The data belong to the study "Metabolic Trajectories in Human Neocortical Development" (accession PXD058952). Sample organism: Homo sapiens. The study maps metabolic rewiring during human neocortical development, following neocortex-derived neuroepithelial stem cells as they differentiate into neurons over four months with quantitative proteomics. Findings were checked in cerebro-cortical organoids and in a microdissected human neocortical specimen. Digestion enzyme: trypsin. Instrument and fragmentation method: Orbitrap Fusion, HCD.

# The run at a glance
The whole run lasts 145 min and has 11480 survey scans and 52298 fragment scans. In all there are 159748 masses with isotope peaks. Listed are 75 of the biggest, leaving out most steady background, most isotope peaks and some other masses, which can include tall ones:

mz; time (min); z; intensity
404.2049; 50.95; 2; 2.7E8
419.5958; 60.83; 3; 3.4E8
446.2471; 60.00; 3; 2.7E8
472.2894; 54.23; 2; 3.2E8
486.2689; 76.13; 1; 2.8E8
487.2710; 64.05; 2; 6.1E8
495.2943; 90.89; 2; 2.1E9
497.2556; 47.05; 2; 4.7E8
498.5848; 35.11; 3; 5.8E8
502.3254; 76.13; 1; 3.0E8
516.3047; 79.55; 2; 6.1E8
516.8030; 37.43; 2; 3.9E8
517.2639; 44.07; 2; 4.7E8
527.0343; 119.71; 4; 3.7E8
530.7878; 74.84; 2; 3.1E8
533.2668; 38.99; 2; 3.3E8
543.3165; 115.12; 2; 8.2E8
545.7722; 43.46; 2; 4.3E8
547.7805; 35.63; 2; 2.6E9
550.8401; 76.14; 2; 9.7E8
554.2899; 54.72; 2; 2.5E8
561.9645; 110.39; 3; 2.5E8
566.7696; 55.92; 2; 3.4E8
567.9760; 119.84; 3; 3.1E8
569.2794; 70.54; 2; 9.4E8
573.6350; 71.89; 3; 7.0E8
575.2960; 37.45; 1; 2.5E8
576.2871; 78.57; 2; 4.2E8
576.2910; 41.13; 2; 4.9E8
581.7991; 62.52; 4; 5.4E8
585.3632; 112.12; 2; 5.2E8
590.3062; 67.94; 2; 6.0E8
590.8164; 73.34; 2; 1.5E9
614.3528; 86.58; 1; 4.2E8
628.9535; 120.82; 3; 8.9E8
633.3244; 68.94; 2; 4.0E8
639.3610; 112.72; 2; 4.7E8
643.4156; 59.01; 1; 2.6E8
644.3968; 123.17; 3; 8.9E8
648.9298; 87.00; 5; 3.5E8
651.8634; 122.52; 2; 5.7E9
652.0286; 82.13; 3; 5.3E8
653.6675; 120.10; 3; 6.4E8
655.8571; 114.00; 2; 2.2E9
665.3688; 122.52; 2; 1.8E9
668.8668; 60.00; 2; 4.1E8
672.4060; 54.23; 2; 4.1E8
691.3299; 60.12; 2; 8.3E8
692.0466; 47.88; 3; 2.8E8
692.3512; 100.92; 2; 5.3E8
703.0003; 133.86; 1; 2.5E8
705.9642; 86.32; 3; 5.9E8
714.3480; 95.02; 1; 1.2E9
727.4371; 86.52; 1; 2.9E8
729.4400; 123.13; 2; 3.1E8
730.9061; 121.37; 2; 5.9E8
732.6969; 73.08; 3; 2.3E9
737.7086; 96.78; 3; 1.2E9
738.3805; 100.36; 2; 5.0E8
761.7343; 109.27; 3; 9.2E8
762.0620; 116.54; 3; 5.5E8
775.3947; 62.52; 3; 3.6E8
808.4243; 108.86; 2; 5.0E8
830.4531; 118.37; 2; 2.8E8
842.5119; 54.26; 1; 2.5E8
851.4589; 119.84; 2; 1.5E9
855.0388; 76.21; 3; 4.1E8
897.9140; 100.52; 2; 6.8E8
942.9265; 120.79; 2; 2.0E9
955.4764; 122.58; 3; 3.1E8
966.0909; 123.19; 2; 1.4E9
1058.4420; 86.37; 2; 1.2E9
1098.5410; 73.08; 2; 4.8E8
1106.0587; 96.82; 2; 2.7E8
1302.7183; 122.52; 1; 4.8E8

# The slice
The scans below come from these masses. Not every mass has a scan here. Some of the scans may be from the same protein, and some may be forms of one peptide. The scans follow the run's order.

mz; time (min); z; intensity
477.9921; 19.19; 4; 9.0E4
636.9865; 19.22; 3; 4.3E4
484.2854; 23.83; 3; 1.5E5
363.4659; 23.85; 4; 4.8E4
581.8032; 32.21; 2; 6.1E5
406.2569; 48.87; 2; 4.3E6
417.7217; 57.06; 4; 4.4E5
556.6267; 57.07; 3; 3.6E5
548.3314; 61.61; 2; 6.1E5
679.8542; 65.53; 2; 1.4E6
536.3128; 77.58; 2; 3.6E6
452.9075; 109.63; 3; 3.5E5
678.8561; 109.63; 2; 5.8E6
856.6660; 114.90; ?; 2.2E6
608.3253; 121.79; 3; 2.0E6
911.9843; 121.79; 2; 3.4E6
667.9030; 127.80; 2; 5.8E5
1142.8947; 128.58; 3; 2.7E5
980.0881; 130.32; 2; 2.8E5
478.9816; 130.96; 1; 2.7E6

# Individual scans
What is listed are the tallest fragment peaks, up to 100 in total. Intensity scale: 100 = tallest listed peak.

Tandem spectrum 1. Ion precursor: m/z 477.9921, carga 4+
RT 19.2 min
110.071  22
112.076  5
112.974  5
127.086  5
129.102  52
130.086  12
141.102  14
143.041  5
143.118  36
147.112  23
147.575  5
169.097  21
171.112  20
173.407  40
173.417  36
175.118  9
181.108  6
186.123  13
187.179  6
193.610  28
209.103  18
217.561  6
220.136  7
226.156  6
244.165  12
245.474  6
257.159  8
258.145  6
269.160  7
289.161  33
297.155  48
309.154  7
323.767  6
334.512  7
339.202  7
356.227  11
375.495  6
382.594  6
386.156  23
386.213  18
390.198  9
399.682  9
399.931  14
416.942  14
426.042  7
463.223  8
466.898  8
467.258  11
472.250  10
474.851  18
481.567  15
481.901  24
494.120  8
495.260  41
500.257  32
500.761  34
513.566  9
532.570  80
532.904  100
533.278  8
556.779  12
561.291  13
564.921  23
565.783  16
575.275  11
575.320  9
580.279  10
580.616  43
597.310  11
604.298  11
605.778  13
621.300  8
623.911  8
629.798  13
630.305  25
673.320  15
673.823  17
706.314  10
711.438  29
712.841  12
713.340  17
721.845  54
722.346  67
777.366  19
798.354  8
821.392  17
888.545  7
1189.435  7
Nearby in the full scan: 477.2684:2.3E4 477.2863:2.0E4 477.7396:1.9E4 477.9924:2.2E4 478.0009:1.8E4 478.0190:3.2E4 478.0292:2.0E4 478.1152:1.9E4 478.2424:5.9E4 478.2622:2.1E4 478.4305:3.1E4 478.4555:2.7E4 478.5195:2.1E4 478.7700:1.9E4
Peptide: VAPAQPSEEGPGRKDENK
Conf.: confident, 99%
Protein: Eukaryotic translation initiation factor 4B (EIF4B, P23588)
Peak labels:
129.102 → y1-H2O
130.086 → y1-NH3
143.118 → a2
147.112 → y1
171.112 → b2
297.155 → int. PAQ
339.202 → b4
390.198 → y3
467.258 → b5
472.250 → y8^2+
481.567 → y13^3+
481.901 → y13^3+ iso1
500.761 → y9^2+
580.279 → y16^3+
629.798 → y11^2+
630.305 → b13-NH3^2+
673.320 → y12^2+
673.823 → y12^2+ iso1
712.841 → y13-H2O^2+
713.340 → y13-H2O^2+ iso1
721.845 → y13^2+
722.346 → y13^2+ iso1
777.366 → y14-NH3^2+
821.392 → y15^2+

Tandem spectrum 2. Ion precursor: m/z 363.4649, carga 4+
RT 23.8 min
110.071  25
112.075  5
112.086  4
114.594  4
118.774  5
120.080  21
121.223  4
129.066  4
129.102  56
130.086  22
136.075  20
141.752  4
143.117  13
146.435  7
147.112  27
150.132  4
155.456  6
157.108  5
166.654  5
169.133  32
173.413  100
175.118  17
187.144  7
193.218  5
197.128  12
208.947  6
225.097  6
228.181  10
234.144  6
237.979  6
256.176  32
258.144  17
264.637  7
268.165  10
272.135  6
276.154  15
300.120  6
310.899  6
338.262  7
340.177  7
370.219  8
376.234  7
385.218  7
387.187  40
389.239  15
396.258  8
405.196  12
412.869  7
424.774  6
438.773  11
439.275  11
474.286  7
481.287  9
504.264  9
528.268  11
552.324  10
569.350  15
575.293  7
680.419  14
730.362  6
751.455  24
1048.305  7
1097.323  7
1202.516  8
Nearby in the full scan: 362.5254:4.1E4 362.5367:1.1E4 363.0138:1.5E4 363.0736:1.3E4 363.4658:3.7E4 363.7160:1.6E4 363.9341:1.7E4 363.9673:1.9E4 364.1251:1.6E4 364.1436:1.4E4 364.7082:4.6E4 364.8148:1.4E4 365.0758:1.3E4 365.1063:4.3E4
Peptide: RVPQAKPVAVEEK
Conf.: confident, 99%
Protein: Coiled-coil domain-containing protein 12 (CCDC12, Q8WUD4)
Peak labels:
112.086 → Imm-R-NH3
120.080 → b2-NH3^2+
129.102 → y1-H2O
130.086 → y1-NH3
147.112 → y1
228.181 → a2
256.176 → b2
258.144 → y2-H2O
268.165 → int. PVA
276.154 → y2
387.187 → y3-H2O
389.239 → b7^2+
396.258 → int. AKPV
405.196 → y3
438.773 → b8^2+
439.275 → b8^2+ iso1
474.286 → b9^2+
481.287 → b4
504.264 → y4
552.324 → b5
680.419 → b6

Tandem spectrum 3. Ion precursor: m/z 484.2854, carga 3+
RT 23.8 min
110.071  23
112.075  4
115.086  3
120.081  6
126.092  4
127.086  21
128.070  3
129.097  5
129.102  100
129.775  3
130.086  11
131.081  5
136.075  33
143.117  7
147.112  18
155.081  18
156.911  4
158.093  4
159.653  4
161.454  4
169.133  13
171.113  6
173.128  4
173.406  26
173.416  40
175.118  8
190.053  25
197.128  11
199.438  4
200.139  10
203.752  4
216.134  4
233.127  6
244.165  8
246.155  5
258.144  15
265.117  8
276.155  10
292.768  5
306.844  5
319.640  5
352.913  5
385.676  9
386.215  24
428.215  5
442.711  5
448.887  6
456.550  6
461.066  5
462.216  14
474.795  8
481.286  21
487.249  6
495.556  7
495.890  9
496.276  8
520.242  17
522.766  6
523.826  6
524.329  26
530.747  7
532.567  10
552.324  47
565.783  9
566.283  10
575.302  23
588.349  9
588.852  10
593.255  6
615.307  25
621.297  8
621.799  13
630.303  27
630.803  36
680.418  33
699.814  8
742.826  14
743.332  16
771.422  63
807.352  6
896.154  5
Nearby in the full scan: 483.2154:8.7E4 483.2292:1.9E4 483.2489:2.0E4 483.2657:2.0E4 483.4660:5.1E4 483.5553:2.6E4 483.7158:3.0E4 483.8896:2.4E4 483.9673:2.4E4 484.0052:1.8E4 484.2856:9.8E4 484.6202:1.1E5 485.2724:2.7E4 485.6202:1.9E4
The same neutral mass as scan 2, at another charge and at about the same time. Shared peaks include scan 2's b4, b5, b6, y1 and y2.
Peptide: RVPQAKPVAVEEK
Conf.: confident, 99%
Protein: Coiled-coil domain-containing protein 12 (CCDC12, Q8WUD4)
Peak labels:
120.081 → b2-NH3^2+
129.102 → y1-H2O
130.086 → y1-NH3
147.112 → y1
258.144 → y2-H2O
276.155 → y2
386.215 → y7^2+
481.286 → b4
496.276 → int. PVAVE
523.826 → b10^2+
524.329 → a5
552.324 → b5
575.302 → y5
588.349 → b11^2+
588.852 → b11^2+ iso1
680.418 → b6
771.422 → y7

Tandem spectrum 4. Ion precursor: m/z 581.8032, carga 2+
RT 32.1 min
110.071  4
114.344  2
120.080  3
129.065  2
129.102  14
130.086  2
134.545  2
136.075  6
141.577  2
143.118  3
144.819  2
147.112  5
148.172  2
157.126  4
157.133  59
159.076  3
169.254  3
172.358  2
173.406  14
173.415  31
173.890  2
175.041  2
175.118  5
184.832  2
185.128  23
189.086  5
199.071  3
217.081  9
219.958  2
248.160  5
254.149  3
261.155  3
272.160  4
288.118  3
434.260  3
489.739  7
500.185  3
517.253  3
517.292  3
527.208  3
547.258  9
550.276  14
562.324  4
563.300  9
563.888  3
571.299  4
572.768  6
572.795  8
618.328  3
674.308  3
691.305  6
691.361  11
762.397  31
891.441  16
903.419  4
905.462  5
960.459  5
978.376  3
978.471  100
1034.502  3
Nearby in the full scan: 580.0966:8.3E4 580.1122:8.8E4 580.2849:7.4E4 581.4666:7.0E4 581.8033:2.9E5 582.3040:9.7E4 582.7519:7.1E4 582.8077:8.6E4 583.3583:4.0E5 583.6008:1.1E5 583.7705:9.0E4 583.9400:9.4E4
Peptide: AISEAQESVTK
Conf.: confident, 99%
Protein: Zinc finger CCCH domain-containing protein 14 (ZC3H14, Q6PJT7)
Peak labels:
129.102 → y1-H2O
130.086 → y1-NH3
147.112 → y1
157.133 → a2
185.128 → b2
189.086 → int. SE-CO
199.071 → int. SE-H2O
217.081 → int. SE
248.160 → y2
254.149 → b3-H2O
272.160 → b3
288.118 → int. SEA
434.260 → y4
489.739 → y9^2+
563.300 → y5
572.795 → precursor-H2O^2+
691.361 → y6
762.397 → y7
891.441 → y8
960.459 → y9-H2O
978.471 → y9

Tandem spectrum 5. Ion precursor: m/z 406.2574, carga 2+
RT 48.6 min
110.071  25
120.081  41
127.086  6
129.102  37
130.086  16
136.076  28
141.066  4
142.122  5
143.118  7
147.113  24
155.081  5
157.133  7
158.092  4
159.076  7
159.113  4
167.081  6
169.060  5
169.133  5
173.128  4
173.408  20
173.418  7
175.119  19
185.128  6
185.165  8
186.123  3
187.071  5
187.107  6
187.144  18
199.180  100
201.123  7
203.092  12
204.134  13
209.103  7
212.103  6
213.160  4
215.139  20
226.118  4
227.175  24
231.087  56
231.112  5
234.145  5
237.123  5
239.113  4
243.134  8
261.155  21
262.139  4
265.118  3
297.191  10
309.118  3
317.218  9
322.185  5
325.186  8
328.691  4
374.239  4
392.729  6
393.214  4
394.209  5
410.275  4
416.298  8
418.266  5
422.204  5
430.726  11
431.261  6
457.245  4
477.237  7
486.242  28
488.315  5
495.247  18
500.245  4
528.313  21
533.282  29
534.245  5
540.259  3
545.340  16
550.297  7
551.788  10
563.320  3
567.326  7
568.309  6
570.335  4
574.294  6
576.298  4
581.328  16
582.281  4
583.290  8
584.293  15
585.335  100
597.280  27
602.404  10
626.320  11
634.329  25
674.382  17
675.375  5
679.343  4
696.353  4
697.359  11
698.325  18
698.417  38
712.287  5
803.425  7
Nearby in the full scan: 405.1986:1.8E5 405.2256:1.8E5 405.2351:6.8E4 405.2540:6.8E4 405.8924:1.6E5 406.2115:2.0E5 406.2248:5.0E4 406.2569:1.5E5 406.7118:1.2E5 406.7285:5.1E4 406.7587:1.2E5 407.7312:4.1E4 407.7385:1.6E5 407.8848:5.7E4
Peptide: ILGPGLNK
Conf.: confident, 99%
Protein: Large ribosomal subunit protein uL1 (RPL10A, P62906)
Peak labels:
129.102 → y1-H2O
130.086 → y1-NH3
147.113 → y1
199.180 → a2
212.103 → int. GPG
227.175 → b2
261.155 → y2
325.186 → int. LGPG
374.239 → y3
431.261 → y4
528.313 → y5
568.309 → y6-NH3
585.335 → y6
698.417 → y7

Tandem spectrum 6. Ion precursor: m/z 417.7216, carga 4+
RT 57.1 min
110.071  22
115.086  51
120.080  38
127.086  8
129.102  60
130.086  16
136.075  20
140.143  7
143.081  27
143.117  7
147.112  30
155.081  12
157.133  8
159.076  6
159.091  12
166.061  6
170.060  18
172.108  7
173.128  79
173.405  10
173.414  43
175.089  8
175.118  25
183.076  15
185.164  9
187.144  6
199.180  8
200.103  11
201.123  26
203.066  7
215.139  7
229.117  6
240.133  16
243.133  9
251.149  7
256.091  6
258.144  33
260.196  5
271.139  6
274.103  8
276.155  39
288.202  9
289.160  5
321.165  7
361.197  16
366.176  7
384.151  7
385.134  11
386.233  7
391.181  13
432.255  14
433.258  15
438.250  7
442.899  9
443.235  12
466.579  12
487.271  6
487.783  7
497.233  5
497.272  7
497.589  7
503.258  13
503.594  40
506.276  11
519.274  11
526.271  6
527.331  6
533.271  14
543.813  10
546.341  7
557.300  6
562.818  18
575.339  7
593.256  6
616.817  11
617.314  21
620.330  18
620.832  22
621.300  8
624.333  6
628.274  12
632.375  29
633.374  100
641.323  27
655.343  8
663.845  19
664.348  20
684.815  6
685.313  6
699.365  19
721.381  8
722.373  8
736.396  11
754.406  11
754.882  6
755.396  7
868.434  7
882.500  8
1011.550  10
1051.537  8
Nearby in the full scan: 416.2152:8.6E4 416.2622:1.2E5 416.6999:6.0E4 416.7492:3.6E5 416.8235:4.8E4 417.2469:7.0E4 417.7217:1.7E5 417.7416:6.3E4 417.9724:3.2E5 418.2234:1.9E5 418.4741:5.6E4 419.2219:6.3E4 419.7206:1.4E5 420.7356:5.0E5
Peptide: AAQASDLEKIHLDEK
Conf.: confident, 99%
Protein: Transaldolase (TALDO1, P37837)
Peak labels:
110.071 → Imm-H
115.086 → a2
129.102 → y1-H2O
130.086 → y1-NH3
143.081 → b2
147.112 → y1
256.091 → int. ASD-H2O
258.144 → y2-H2O
271.139 → b3
274.103 → int. ASD
276.155 → y2
321.165 → y5^2+
366.176 → int. HLD
391.181 → y3
442.899 → y11^3+
443.235 → y11^3+ iso1
466.579 → y12^3+
497.272 → y8-H2O^2+
506.276 → y8^2+
562.818 → y9^2+
620.330 → y10^2+
620.832 → y10^2+ iso1
641.323 → y5
663.845 → y11^2+
664.348 → y11^2+ iso1
699.365 → y12^2+
736.396 → y6-H2O
754.406 → y6
754.882 → y13-NH3^2+
882.500 → y7
1011.550 → y8

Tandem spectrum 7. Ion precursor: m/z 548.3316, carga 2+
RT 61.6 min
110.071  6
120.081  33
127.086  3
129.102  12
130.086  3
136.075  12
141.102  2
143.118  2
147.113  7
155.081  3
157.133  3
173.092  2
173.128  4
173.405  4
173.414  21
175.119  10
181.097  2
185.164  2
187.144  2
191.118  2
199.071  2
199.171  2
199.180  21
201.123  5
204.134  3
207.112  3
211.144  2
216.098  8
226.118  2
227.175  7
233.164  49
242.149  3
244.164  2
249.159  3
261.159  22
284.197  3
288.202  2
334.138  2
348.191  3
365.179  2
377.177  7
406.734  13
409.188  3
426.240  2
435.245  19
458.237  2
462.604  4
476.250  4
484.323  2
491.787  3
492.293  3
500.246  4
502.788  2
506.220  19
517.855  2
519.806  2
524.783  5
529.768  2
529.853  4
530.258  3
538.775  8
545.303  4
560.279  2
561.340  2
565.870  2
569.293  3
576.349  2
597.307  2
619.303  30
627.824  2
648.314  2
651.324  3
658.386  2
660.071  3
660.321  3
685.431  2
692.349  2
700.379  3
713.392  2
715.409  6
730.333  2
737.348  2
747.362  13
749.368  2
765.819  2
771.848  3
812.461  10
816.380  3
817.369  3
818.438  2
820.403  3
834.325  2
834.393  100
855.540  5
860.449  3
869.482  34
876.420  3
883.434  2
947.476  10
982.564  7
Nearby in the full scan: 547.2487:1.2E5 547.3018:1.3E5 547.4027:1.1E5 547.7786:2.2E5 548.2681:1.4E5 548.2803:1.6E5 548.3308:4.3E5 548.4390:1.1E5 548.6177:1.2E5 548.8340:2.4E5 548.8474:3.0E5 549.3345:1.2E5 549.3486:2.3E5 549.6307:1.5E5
Against scan 5, this peptide measures about 284.15 Da heavier. Shared peaks include scan 5's b2 and y1. Moved by the same mass: scan 5's y2 to 545.303 (y5 here), y3 to 658.386 (y6 here), y4 to 715.409 (y7 here), y5 to 812.461 (y8 here), y6 to 869.482 (y9 here).
Peptide: ILGPGLNK(+27.99)AGK
Conf.: fairly confident, 85%
Protein: Large ribosomal subunit protein uL1 (RPL10A, P62906)
Peak labels:
129.102 → y1-H2O
130.086 → y1-NH3
147.113 → y1
199.180 → a2
204.134 → y2
227.175 → b2
284.197 → b3
406.734 → y8^2+
435.245 → y9^2+
491.787 → y10^2+
492.293 → y10^2+ iso1
545.303 → y5
658.386 → y6
715.409 → y7
812.461 → y8
869.482 → y9
982.564 → y10

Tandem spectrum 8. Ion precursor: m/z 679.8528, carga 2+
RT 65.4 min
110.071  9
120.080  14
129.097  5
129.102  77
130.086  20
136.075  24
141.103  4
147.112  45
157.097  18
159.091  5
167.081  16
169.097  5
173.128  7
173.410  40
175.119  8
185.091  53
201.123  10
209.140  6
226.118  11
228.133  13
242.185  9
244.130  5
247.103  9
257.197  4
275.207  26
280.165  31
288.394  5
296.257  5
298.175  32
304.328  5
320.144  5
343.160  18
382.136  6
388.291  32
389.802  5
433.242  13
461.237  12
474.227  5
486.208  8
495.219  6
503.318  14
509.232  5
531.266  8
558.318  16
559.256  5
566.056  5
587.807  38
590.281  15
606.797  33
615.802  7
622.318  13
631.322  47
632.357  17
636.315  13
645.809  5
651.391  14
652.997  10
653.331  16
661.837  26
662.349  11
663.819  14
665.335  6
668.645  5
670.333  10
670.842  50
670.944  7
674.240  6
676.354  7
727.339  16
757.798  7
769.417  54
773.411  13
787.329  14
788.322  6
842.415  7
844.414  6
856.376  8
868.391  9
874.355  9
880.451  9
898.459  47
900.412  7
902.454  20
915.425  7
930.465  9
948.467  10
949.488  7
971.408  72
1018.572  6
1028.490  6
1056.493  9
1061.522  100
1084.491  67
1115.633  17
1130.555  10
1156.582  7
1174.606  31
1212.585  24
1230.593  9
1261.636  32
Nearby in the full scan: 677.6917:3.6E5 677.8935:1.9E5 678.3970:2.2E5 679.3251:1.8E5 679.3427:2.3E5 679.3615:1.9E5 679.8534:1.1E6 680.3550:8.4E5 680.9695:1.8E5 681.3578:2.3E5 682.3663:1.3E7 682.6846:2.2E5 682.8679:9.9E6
Peptide: PSIYEHEDIKK
Conf.: confident, 99%
Protein: DNA replication licensing factor MCM4 (MCM4, P33991)
Peak labels:
110.071 → Imm-H
129.102 → y1-H2O
130.086 → y1-NH3
136.075 → Imm-Y
147.112 → y1
157.097 → a2
167.081 → b2-H2O
173.128 → int. SI-CO
185.091 → b2
201.123 → int. SI
242.185 → int. IK
257.197 → y2-H2O
275.207 → y2
280.165 → b3-H2O
298.175 → b3
382.136 → int. HED
388.291 → y3
433.242 → a4
461.237 → b4
486.208 → b8^2+
495.219 → int. HEDI
503.318 → y4
531.266 → y8^2+
587.807 → y9^2+
590.281 → b5
606.797 → b10^2+
622.318 → y10-H2O^2+
631.322 → y10^2+
632.357 → y5
670.842 → precursor-H2O^2+
727.339 → b6
769.417 → y6
856.376 → b7
880.451 → y7-H2O
898.459 → y7
971.408 → b8
1056.493 → a9
1061.522 → y8
1084.491 → b9
1174.606 → y9
1212.585 → b10
1261.636 → y10

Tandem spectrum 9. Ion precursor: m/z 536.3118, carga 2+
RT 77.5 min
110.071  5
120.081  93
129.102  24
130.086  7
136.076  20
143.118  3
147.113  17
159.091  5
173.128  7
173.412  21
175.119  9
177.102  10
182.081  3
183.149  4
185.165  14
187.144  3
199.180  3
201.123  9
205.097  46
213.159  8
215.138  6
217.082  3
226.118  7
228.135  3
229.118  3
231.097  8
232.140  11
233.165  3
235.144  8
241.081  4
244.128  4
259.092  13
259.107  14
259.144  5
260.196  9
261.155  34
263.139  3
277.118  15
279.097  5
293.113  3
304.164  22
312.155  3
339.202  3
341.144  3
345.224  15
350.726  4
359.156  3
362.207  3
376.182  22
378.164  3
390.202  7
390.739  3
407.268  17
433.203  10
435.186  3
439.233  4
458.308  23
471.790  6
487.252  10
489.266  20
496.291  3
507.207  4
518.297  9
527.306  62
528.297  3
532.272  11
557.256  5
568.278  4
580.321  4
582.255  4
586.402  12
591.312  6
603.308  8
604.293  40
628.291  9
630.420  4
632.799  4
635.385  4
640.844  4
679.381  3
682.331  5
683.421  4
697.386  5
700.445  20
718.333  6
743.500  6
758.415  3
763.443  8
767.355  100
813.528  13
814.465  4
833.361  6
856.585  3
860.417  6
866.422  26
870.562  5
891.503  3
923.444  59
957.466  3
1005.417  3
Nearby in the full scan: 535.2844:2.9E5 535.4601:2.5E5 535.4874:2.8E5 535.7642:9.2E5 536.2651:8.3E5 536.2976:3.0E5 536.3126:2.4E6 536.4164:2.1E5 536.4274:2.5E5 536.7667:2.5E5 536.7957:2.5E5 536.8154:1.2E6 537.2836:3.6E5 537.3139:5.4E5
Peptide: KENELLLGR
Conf.: fairly confident, 90%
Protein: AT-rich interactive domain-containing protein 4A (ARID4A, P29374)
Peak labels:
175.119 → y1
232.140 → y2
345.224 → y3
458.308 → y4
527.306 → precursor-H2O^2+
Probable second peptide in the scan: FGVYDIDNK, 2+, precursor 535.76. Ions: y1 147.113, b2 205.097, y2 261.155, b3 304.164, y3 376.182, y4 489.266, b5 582.255, y5 604.293, y6 767.355, y7 866.422, y8 923.444

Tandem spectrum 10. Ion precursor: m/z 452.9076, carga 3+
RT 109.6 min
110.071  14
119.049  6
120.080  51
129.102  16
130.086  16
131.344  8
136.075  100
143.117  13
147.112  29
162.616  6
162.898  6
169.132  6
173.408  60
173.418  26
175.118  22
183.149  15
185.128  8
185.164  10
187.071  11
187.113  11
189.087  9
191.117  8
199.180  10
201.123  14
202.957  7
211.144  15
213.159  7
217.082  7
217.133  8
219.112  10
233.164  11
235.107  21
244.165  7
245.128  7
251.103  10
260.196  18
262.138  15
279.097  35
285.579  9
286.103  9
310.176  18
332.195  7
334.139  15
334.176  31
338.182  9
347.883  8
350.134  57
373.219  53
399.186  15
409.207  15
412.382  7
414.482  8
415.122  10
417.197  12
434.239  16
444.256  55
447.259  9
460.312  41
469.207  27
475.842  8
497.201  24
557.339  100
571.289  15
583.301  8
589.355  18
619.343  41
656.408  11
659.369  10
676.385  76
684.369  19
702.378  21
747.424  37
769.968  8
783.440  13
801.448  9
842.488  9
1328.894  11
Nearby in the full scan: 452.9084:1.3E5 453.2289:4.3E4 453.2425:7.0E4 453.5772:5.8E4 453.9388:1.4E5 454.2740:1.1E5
Peptide: YDAFLASESLIK
Conf.: confident, 99%
Protein: Large ribosomal subunit protein uL1 (RPL10A, P62906)
Peak labels:
120.080 → Imm-F
129.102 → y1-H2O
130.086 → y1-NH3
136.075 → Imm-Y
147.112 → y1
251.103 → a2
260.196 → y2
279.097 → b2
332.195 → int. AFL
334.139 → int. DAF
350.134 → b3
417.197 → int. SESL
460.312 → y4
469.207 → a4
497.201 → b4
589.355 → y5
676.385 → y6
747.424 → y7
842.488 → y8-H2O

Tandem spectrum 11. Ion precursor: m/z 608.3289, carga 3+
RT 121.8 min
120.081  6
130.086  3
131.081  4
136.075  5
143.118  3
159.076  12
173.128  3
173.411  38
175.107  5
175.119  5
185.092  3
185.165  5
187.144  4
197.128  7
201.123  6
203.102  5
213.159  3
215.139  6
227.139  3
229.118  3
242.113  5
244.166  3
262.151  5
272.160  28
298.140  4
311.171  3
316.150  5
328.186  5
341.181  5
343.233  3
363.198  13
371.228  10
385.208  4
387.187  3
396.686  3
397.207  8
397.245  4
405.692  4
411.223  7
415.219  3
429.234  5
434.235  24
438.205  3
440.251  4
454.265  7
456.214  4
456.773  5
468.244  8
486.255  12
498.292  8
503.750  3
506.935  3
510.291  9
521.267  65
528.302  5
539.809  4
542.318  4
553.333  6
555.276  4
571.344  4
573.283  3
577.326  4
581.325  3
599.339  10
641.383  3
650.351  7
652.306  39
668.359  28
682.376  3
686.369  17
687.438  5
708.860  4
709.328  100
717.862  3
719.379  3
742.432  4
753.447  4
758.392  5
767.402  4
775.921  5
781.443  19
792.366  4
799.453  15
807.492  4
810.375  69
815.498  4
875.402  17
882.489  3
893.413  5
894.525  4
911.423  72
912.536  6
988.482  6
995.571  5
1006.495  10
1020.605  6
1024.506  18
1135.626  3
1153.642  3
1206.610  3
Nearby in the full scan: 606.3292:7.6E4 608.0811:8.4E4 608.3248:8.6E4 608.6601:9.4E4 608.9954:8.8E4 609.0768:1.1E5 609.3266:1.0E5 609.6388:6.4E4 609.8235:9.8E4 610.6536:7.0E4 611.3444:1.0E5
Peptide: TGIVDISILTTGMSATSR
Conf.: confident, 99%
Protein: DNA replication licensing factor MCM4 (MCM4, P33991)
Peak labels:
131.081 → a2
159.076 → b2
173.128 → int. IS-CO
175.107 → int. TT-CO
175.119 → y1
185.092 → int. TT-H2O
185.165 → int. IV-CO
187.144 → int. LT-CO
197.128 → int. LT-H2O
201.123 → int. IS
203.102 → int. TT
213.159 → int. IV
215.139 → int. LT
229.118 → int. DI
244.166 → a3
262.151 → y2
272.160 → b3
298.140 → int. DIS-H2O
316.150 → int. DIS
328.186 → int. IVD
343.233 → a4
363.198 → y3
371.228 → b4
385.208 → int. GIVD
396.686 → y8-H2O^2+
405.692 → y8^2+
415.219 → int. VDIS
429.234 → int. DISI
434.235 → y4
456.214 → y9^2+
468.244 → b5-H2O
486.255 → b5
503.750 → y10-H2O^2+
521.267 → y5
571.344 → a6
581.325 → b6-H2O
599.339 → b6
652.306 → y6
668.359 → b7-H2O
686.369 → b7
709.328 → y7
717.862 → y14-H2O^2+
767.402 → y15-H2O^2+
781.443 → b8-H2O
792.366 → y8-H2O
799.453 → b8
810.375 → y8
893.413 → y9-H2O
894.525 → b9-H2O
911.423 → y9
912.536 → b9
995.571 → b10-H2O
1006.495 → y10-H2O
1024.506 → y10
1153.642 → b12-H2O
1206.610 → y12-H2O

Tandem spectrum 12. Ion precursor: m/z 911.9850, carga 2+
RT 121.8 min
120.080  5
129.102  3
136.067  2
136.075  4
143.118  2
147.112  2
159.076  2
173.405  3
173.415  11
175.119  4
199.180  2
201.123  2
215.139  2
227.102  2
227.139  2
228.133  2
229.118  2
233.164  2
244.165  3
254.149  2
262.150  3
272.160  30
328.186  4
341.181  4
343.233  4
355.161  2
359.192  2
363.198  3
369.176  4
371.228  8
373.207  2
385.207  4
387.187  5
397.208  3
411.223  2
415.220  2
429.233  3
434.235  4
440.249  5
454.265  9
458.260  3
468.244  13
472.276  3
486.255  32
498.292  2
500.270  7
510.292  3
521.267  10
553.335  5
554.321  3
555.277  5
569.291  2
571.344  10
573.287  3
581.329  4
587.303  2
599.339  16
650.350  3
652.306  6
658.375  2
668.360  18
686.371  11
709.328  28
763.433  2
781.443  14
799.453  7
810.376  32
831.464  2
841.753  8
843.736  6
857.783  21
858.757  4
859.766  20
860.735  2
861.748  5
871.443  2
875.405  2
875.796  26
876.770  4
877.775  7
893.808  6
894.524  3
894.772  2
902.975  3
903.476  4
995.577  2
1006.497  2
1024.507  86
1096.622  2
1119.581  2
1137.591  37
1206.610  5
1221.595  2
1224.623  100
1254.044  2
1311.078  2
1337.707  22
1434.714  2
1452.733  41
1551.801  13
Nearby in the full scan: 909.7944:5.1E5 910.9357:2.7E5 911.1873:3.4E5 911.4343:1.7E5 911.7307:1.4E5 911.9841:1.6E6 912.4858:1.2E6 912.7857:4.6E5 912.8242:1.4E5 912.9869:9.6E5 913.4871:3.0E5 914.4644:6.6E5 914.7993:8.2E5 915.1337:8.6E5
The same neutral mass as scan 11, in a different charge state and at about the same time. The peaks in common include that scan's y2, y3, y4, y5, y6, y7, y8 and y10.
Peptide: TGIVDISILTTGMSATSR
Conf.: confident, 99%
Protein: DNA replication licensing factor MCM4 (MCM4, P33991)
Peak labels:
159.076 → b2
175.119 → y1
201.123 → int. IS
215.139 → int. LT
229.118 → int. DI
244.165 → a3
254.149 → b3-H2O
262.150 → y2
272.160 → b3
328.186 → int. IVD
343.233 → a4
363.198 → y3
371.228 → b4
373.207 → int. LTTG
385.207 → int. GIVD
415.220 → int. VDIS
429.233 → int. DISI
434.235 → y4
458.260 → a5
468.244 → b5-H2O
486.255 → b5
521.267 → y5
571.344 → a6
581.329 → b6-H2O
599.339 → b6
652.306 → y6
658.375 → a7
668.360 → b7-H2O
686.371 → b7
709.328 → y7
781.443 → b8-H2O
799.453 → b8
810.376 → y8
894.524 → b9-H2O
902.975 → precursor-H2O^2+
903.476 → precursor-H2O^2+ iso1
995.577 → b10-H2O
1006.497 → y10-H2O
1024.507 → y10
1096.622 → b11-H2O
1119.581 → y11-H2O
1137.591 → y11
1206.610 → y12-H2O
1224.623 → y12
1337.707 → y13
1434.714 → y14-H2O
1452.733 → y14
1551.801 → y15

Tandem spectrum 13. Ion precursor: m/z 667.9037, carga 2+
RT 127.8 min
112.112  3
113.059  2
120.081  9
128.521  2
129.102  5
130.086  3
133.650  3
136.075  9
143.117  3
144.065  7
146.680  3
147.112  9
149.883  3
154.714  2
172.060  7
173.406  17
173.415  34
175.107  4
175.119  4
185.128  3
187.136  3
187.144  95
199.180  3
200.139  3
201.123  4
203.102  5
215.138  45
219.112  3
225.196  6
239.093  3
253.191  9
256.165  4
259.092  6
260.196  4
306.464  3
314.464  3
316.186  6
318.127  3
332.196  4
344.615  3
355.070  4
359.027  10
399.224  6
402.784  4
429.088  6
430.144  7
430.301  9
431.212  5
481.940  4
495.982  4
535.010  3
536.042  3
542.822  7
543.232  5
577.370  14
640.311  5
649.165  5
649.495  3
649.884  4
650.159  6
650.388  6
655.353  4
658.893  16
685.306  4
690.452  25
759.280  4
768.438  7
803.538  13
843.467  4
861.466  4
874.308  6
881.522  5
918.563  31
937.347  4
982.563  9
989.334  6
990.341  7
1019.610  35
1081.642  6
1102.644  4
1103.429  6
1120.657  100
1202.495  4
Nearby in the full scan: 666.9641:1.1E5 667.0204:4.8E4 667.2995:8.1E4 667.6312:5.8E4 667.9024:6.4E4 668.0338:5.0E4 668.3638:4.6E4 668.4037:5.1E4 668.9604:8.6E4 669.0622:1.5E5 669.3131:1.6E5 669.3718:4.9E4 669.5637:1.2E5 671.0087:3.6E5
Peptide: TLTTDILFGLLK
Conf.: confident, 99%
Protein: Isoform 2 of Probable ATP-dependent RNA helicase DHX40 (DHX40, Q8IX18-2) (or a close relative)
Peak labels:
120.081 → Imm-F
129.102 → y1-H2O
130.086 → y1-NH3
147.112 → y1
175.107 → int. TT-CO
187.144 → a2
203.102 → int. TT
215.138 → b2
260.196 → y2
316.186 → b3
318.127 → int. TTD
399.224 → b4-H2O
430.301 → y4
431.212 → int. LTTD
577.370 → y5
658.893 → precursor-H2O^2+
690.452 → y6
803.538 → y7
918.563 → y8
1019.610 → y9
1102.644 → y10-H2O
1120.657 → y10

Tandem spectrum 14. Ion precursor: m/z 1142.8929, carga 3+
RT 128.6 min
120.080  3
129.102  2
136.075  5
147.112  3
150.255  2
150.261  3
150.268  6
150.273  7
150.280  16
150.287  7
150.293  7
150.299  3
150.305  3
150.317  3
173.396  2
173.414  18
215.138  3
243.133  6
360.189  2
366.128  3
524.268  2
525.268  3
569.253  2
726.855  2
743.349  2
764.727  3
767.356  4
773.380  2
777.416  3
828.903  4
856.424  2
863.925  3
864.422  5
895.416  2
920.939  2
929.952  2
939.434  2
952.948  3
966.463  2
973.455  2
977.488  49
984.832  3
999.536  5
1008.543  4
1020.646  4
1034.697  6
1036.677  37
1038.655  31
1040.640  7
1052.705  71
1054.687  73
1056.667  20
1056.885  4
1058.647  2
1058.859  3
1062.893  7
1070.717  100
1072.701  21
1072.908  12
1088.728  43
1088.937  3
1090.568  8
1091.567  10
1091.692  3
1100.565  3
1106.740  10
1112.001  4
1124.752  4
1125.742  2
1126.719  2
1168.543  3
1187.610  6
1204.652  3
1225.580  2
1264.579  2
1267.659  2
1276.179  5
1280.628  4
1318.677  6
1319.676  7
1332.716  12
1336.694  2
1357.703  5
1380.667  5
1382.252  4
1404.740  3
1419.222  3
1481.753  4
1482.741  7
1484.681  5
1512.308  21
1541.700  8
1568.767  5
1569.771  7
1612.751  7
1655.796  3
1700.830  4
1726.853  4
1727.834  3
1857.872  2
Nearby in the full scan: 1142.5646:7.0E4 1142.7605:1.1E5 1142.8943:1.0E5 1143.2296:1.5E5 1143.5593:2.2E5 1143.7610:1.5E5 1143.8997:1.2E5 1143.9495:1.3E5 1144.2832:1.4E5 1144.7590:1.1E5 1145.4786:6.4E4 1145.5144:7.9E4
Peptide: GFDPSSPVLHELTFQAMSYDLLPIENDVYK isolated at M+1
Conf.: tentative, 45%
Protein: Syntaxin-binding protein 1 (STXBP1, P61764), if the peptide is right
Peak labels:
120.080 → Imm-F
129.102 → y1-H2O
136.075 → Imm-Y
147.112 → y1
524.268 → y4
525.268 → y4 iso1
767.356 → y6
863.925 → b16^2+
864.422 → b16^2+ iso1
920.939 → b17-NH3^2+
977.488 → y8
1090.568 → y9
1091.567 → y9 iso1
1112.001 → b20^2+
1168.543 → b21^2+
1318.677 → y11
1319.676 → y11 iso1
1380.667 → b13
1481.753 → y12
1568.767 → y13
1569.771 → y13 iso1
1655.796 → b15
1726.853 → b16
1857.872 → b17

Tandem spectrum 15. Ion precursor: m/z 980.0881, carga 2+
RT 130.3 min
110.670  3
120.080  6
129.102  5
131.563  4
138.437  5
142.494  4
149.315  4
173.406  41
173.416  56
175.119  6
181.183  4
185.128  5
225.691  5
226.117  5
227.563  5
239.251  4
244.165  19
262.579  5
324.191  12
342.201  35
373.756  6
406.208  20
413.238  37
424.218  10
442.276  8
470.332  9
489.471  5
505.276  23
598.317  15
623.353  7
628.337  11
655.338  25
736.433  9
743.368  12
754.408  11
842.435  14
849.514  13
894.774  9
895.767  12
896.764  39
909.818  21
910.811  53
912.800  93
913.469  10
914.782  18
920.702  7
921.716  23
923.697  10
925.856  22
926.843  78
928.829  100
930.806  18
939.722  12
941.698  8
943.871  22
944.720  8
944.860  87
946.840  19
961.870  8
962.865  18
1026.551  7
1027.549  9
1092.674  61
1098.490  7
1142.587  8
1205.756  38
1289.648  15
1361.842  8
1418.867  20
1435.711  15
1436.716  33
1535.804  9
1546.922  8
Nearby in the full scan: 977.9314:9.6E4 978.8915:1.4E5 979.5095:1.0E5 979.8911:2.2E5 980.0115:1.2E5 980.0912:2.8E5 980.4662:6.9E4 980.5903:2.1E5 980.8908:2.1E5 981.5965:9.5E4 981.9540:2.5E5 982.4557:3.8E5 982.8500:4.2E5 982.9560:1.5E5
Peptide: LGLEQRRIFLPPPPGIR
Conf.: fairly confident, 90%
Protein: Isoform 2 of Probable ATP-dependent RNA helicase DHX40 (DHX40, Q8IX18-2)
Peak labels:
120.080 → Imm-F
175.119 → y1
413.238 → b4
442.276 → y4
1418.867 → y12
1546.922 → y13

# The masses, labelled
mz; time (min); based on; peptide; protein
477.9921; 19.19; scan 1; VAPAQPSEEGPGRKDENK; EIF4B
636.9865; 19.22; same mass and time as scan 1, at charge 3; VAPAQPSEEGPGRKDENK; EIF4B
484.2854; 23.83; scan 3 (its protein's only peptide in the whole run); RVPQAKPVAVEEK; CCDC12 (rests on one peptide)
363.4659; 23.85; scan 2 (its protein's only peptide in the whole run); RVPQAKPVAVEEK; CCDC12 (rests on one peptide)
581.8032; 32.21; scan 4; AISEAQESVTK; ZC3H14
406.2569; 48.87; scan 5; ILGPGLNK; RPL10A
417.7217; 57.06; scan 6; AAQASDLEKIHLDEK; TALDO1
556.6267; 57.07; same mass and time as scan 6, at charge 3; AAQASDLEKIHLDEK; TALDO1
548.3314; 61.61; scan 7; ILGPGLNK(+27.99)AGK; RPL10A
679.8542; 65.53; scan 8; PSIYEHEDIKK; MCM4
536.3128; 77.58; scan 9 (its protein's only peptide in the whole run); KENELLLGR; ARID4A (rests on one peptide)
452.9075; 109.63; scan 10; YDAFLASESLIK; RPL10A
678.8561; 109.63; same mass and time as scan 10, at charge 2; YDAFLASESLIK; RPL10A
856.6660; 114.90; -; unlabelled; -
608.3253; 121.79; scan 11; TGIVDISILTTGMSATSR; MCM4
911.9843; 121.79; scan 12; TGIVDISILTTGMSATSR; MCM4
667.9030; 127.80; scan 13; TLTTDILFGLLK; DHX40 (or a close relative)
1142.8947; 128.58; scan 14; GFDPSSPVLHELTFQAMSYDLLPIENDVYK isolated at M+1 (only a guess); STXBP1, if the peptide is right
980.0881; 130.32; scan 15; LGLEQRRIFLPPPPGIR; DHX40
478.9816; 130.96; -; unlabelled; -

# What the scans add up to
- Scans 5, 7 and 10: 3 peptides of Large ribosomal subunit protein uL1 (RPL10A, P62906). These scans cover residues 107-118 and 123-133 of its 217 residues.
- Scans 8, 11 and 12: 2 peptides of DNA replication licensing factor MCM4 (MCM4, P33991). These scans cover residues 468-478 and 778-795 of its 863 residues.
- Scans 13 and 15: 2 peptides of Isoform 2 of Probable ATP-dependent RNA helicase DHX40 (DHX40, Q8IX18-2). These scans cover residues 80-91 and 276-292 of its 732 residues. 1 of the peptides could also come from a close relative.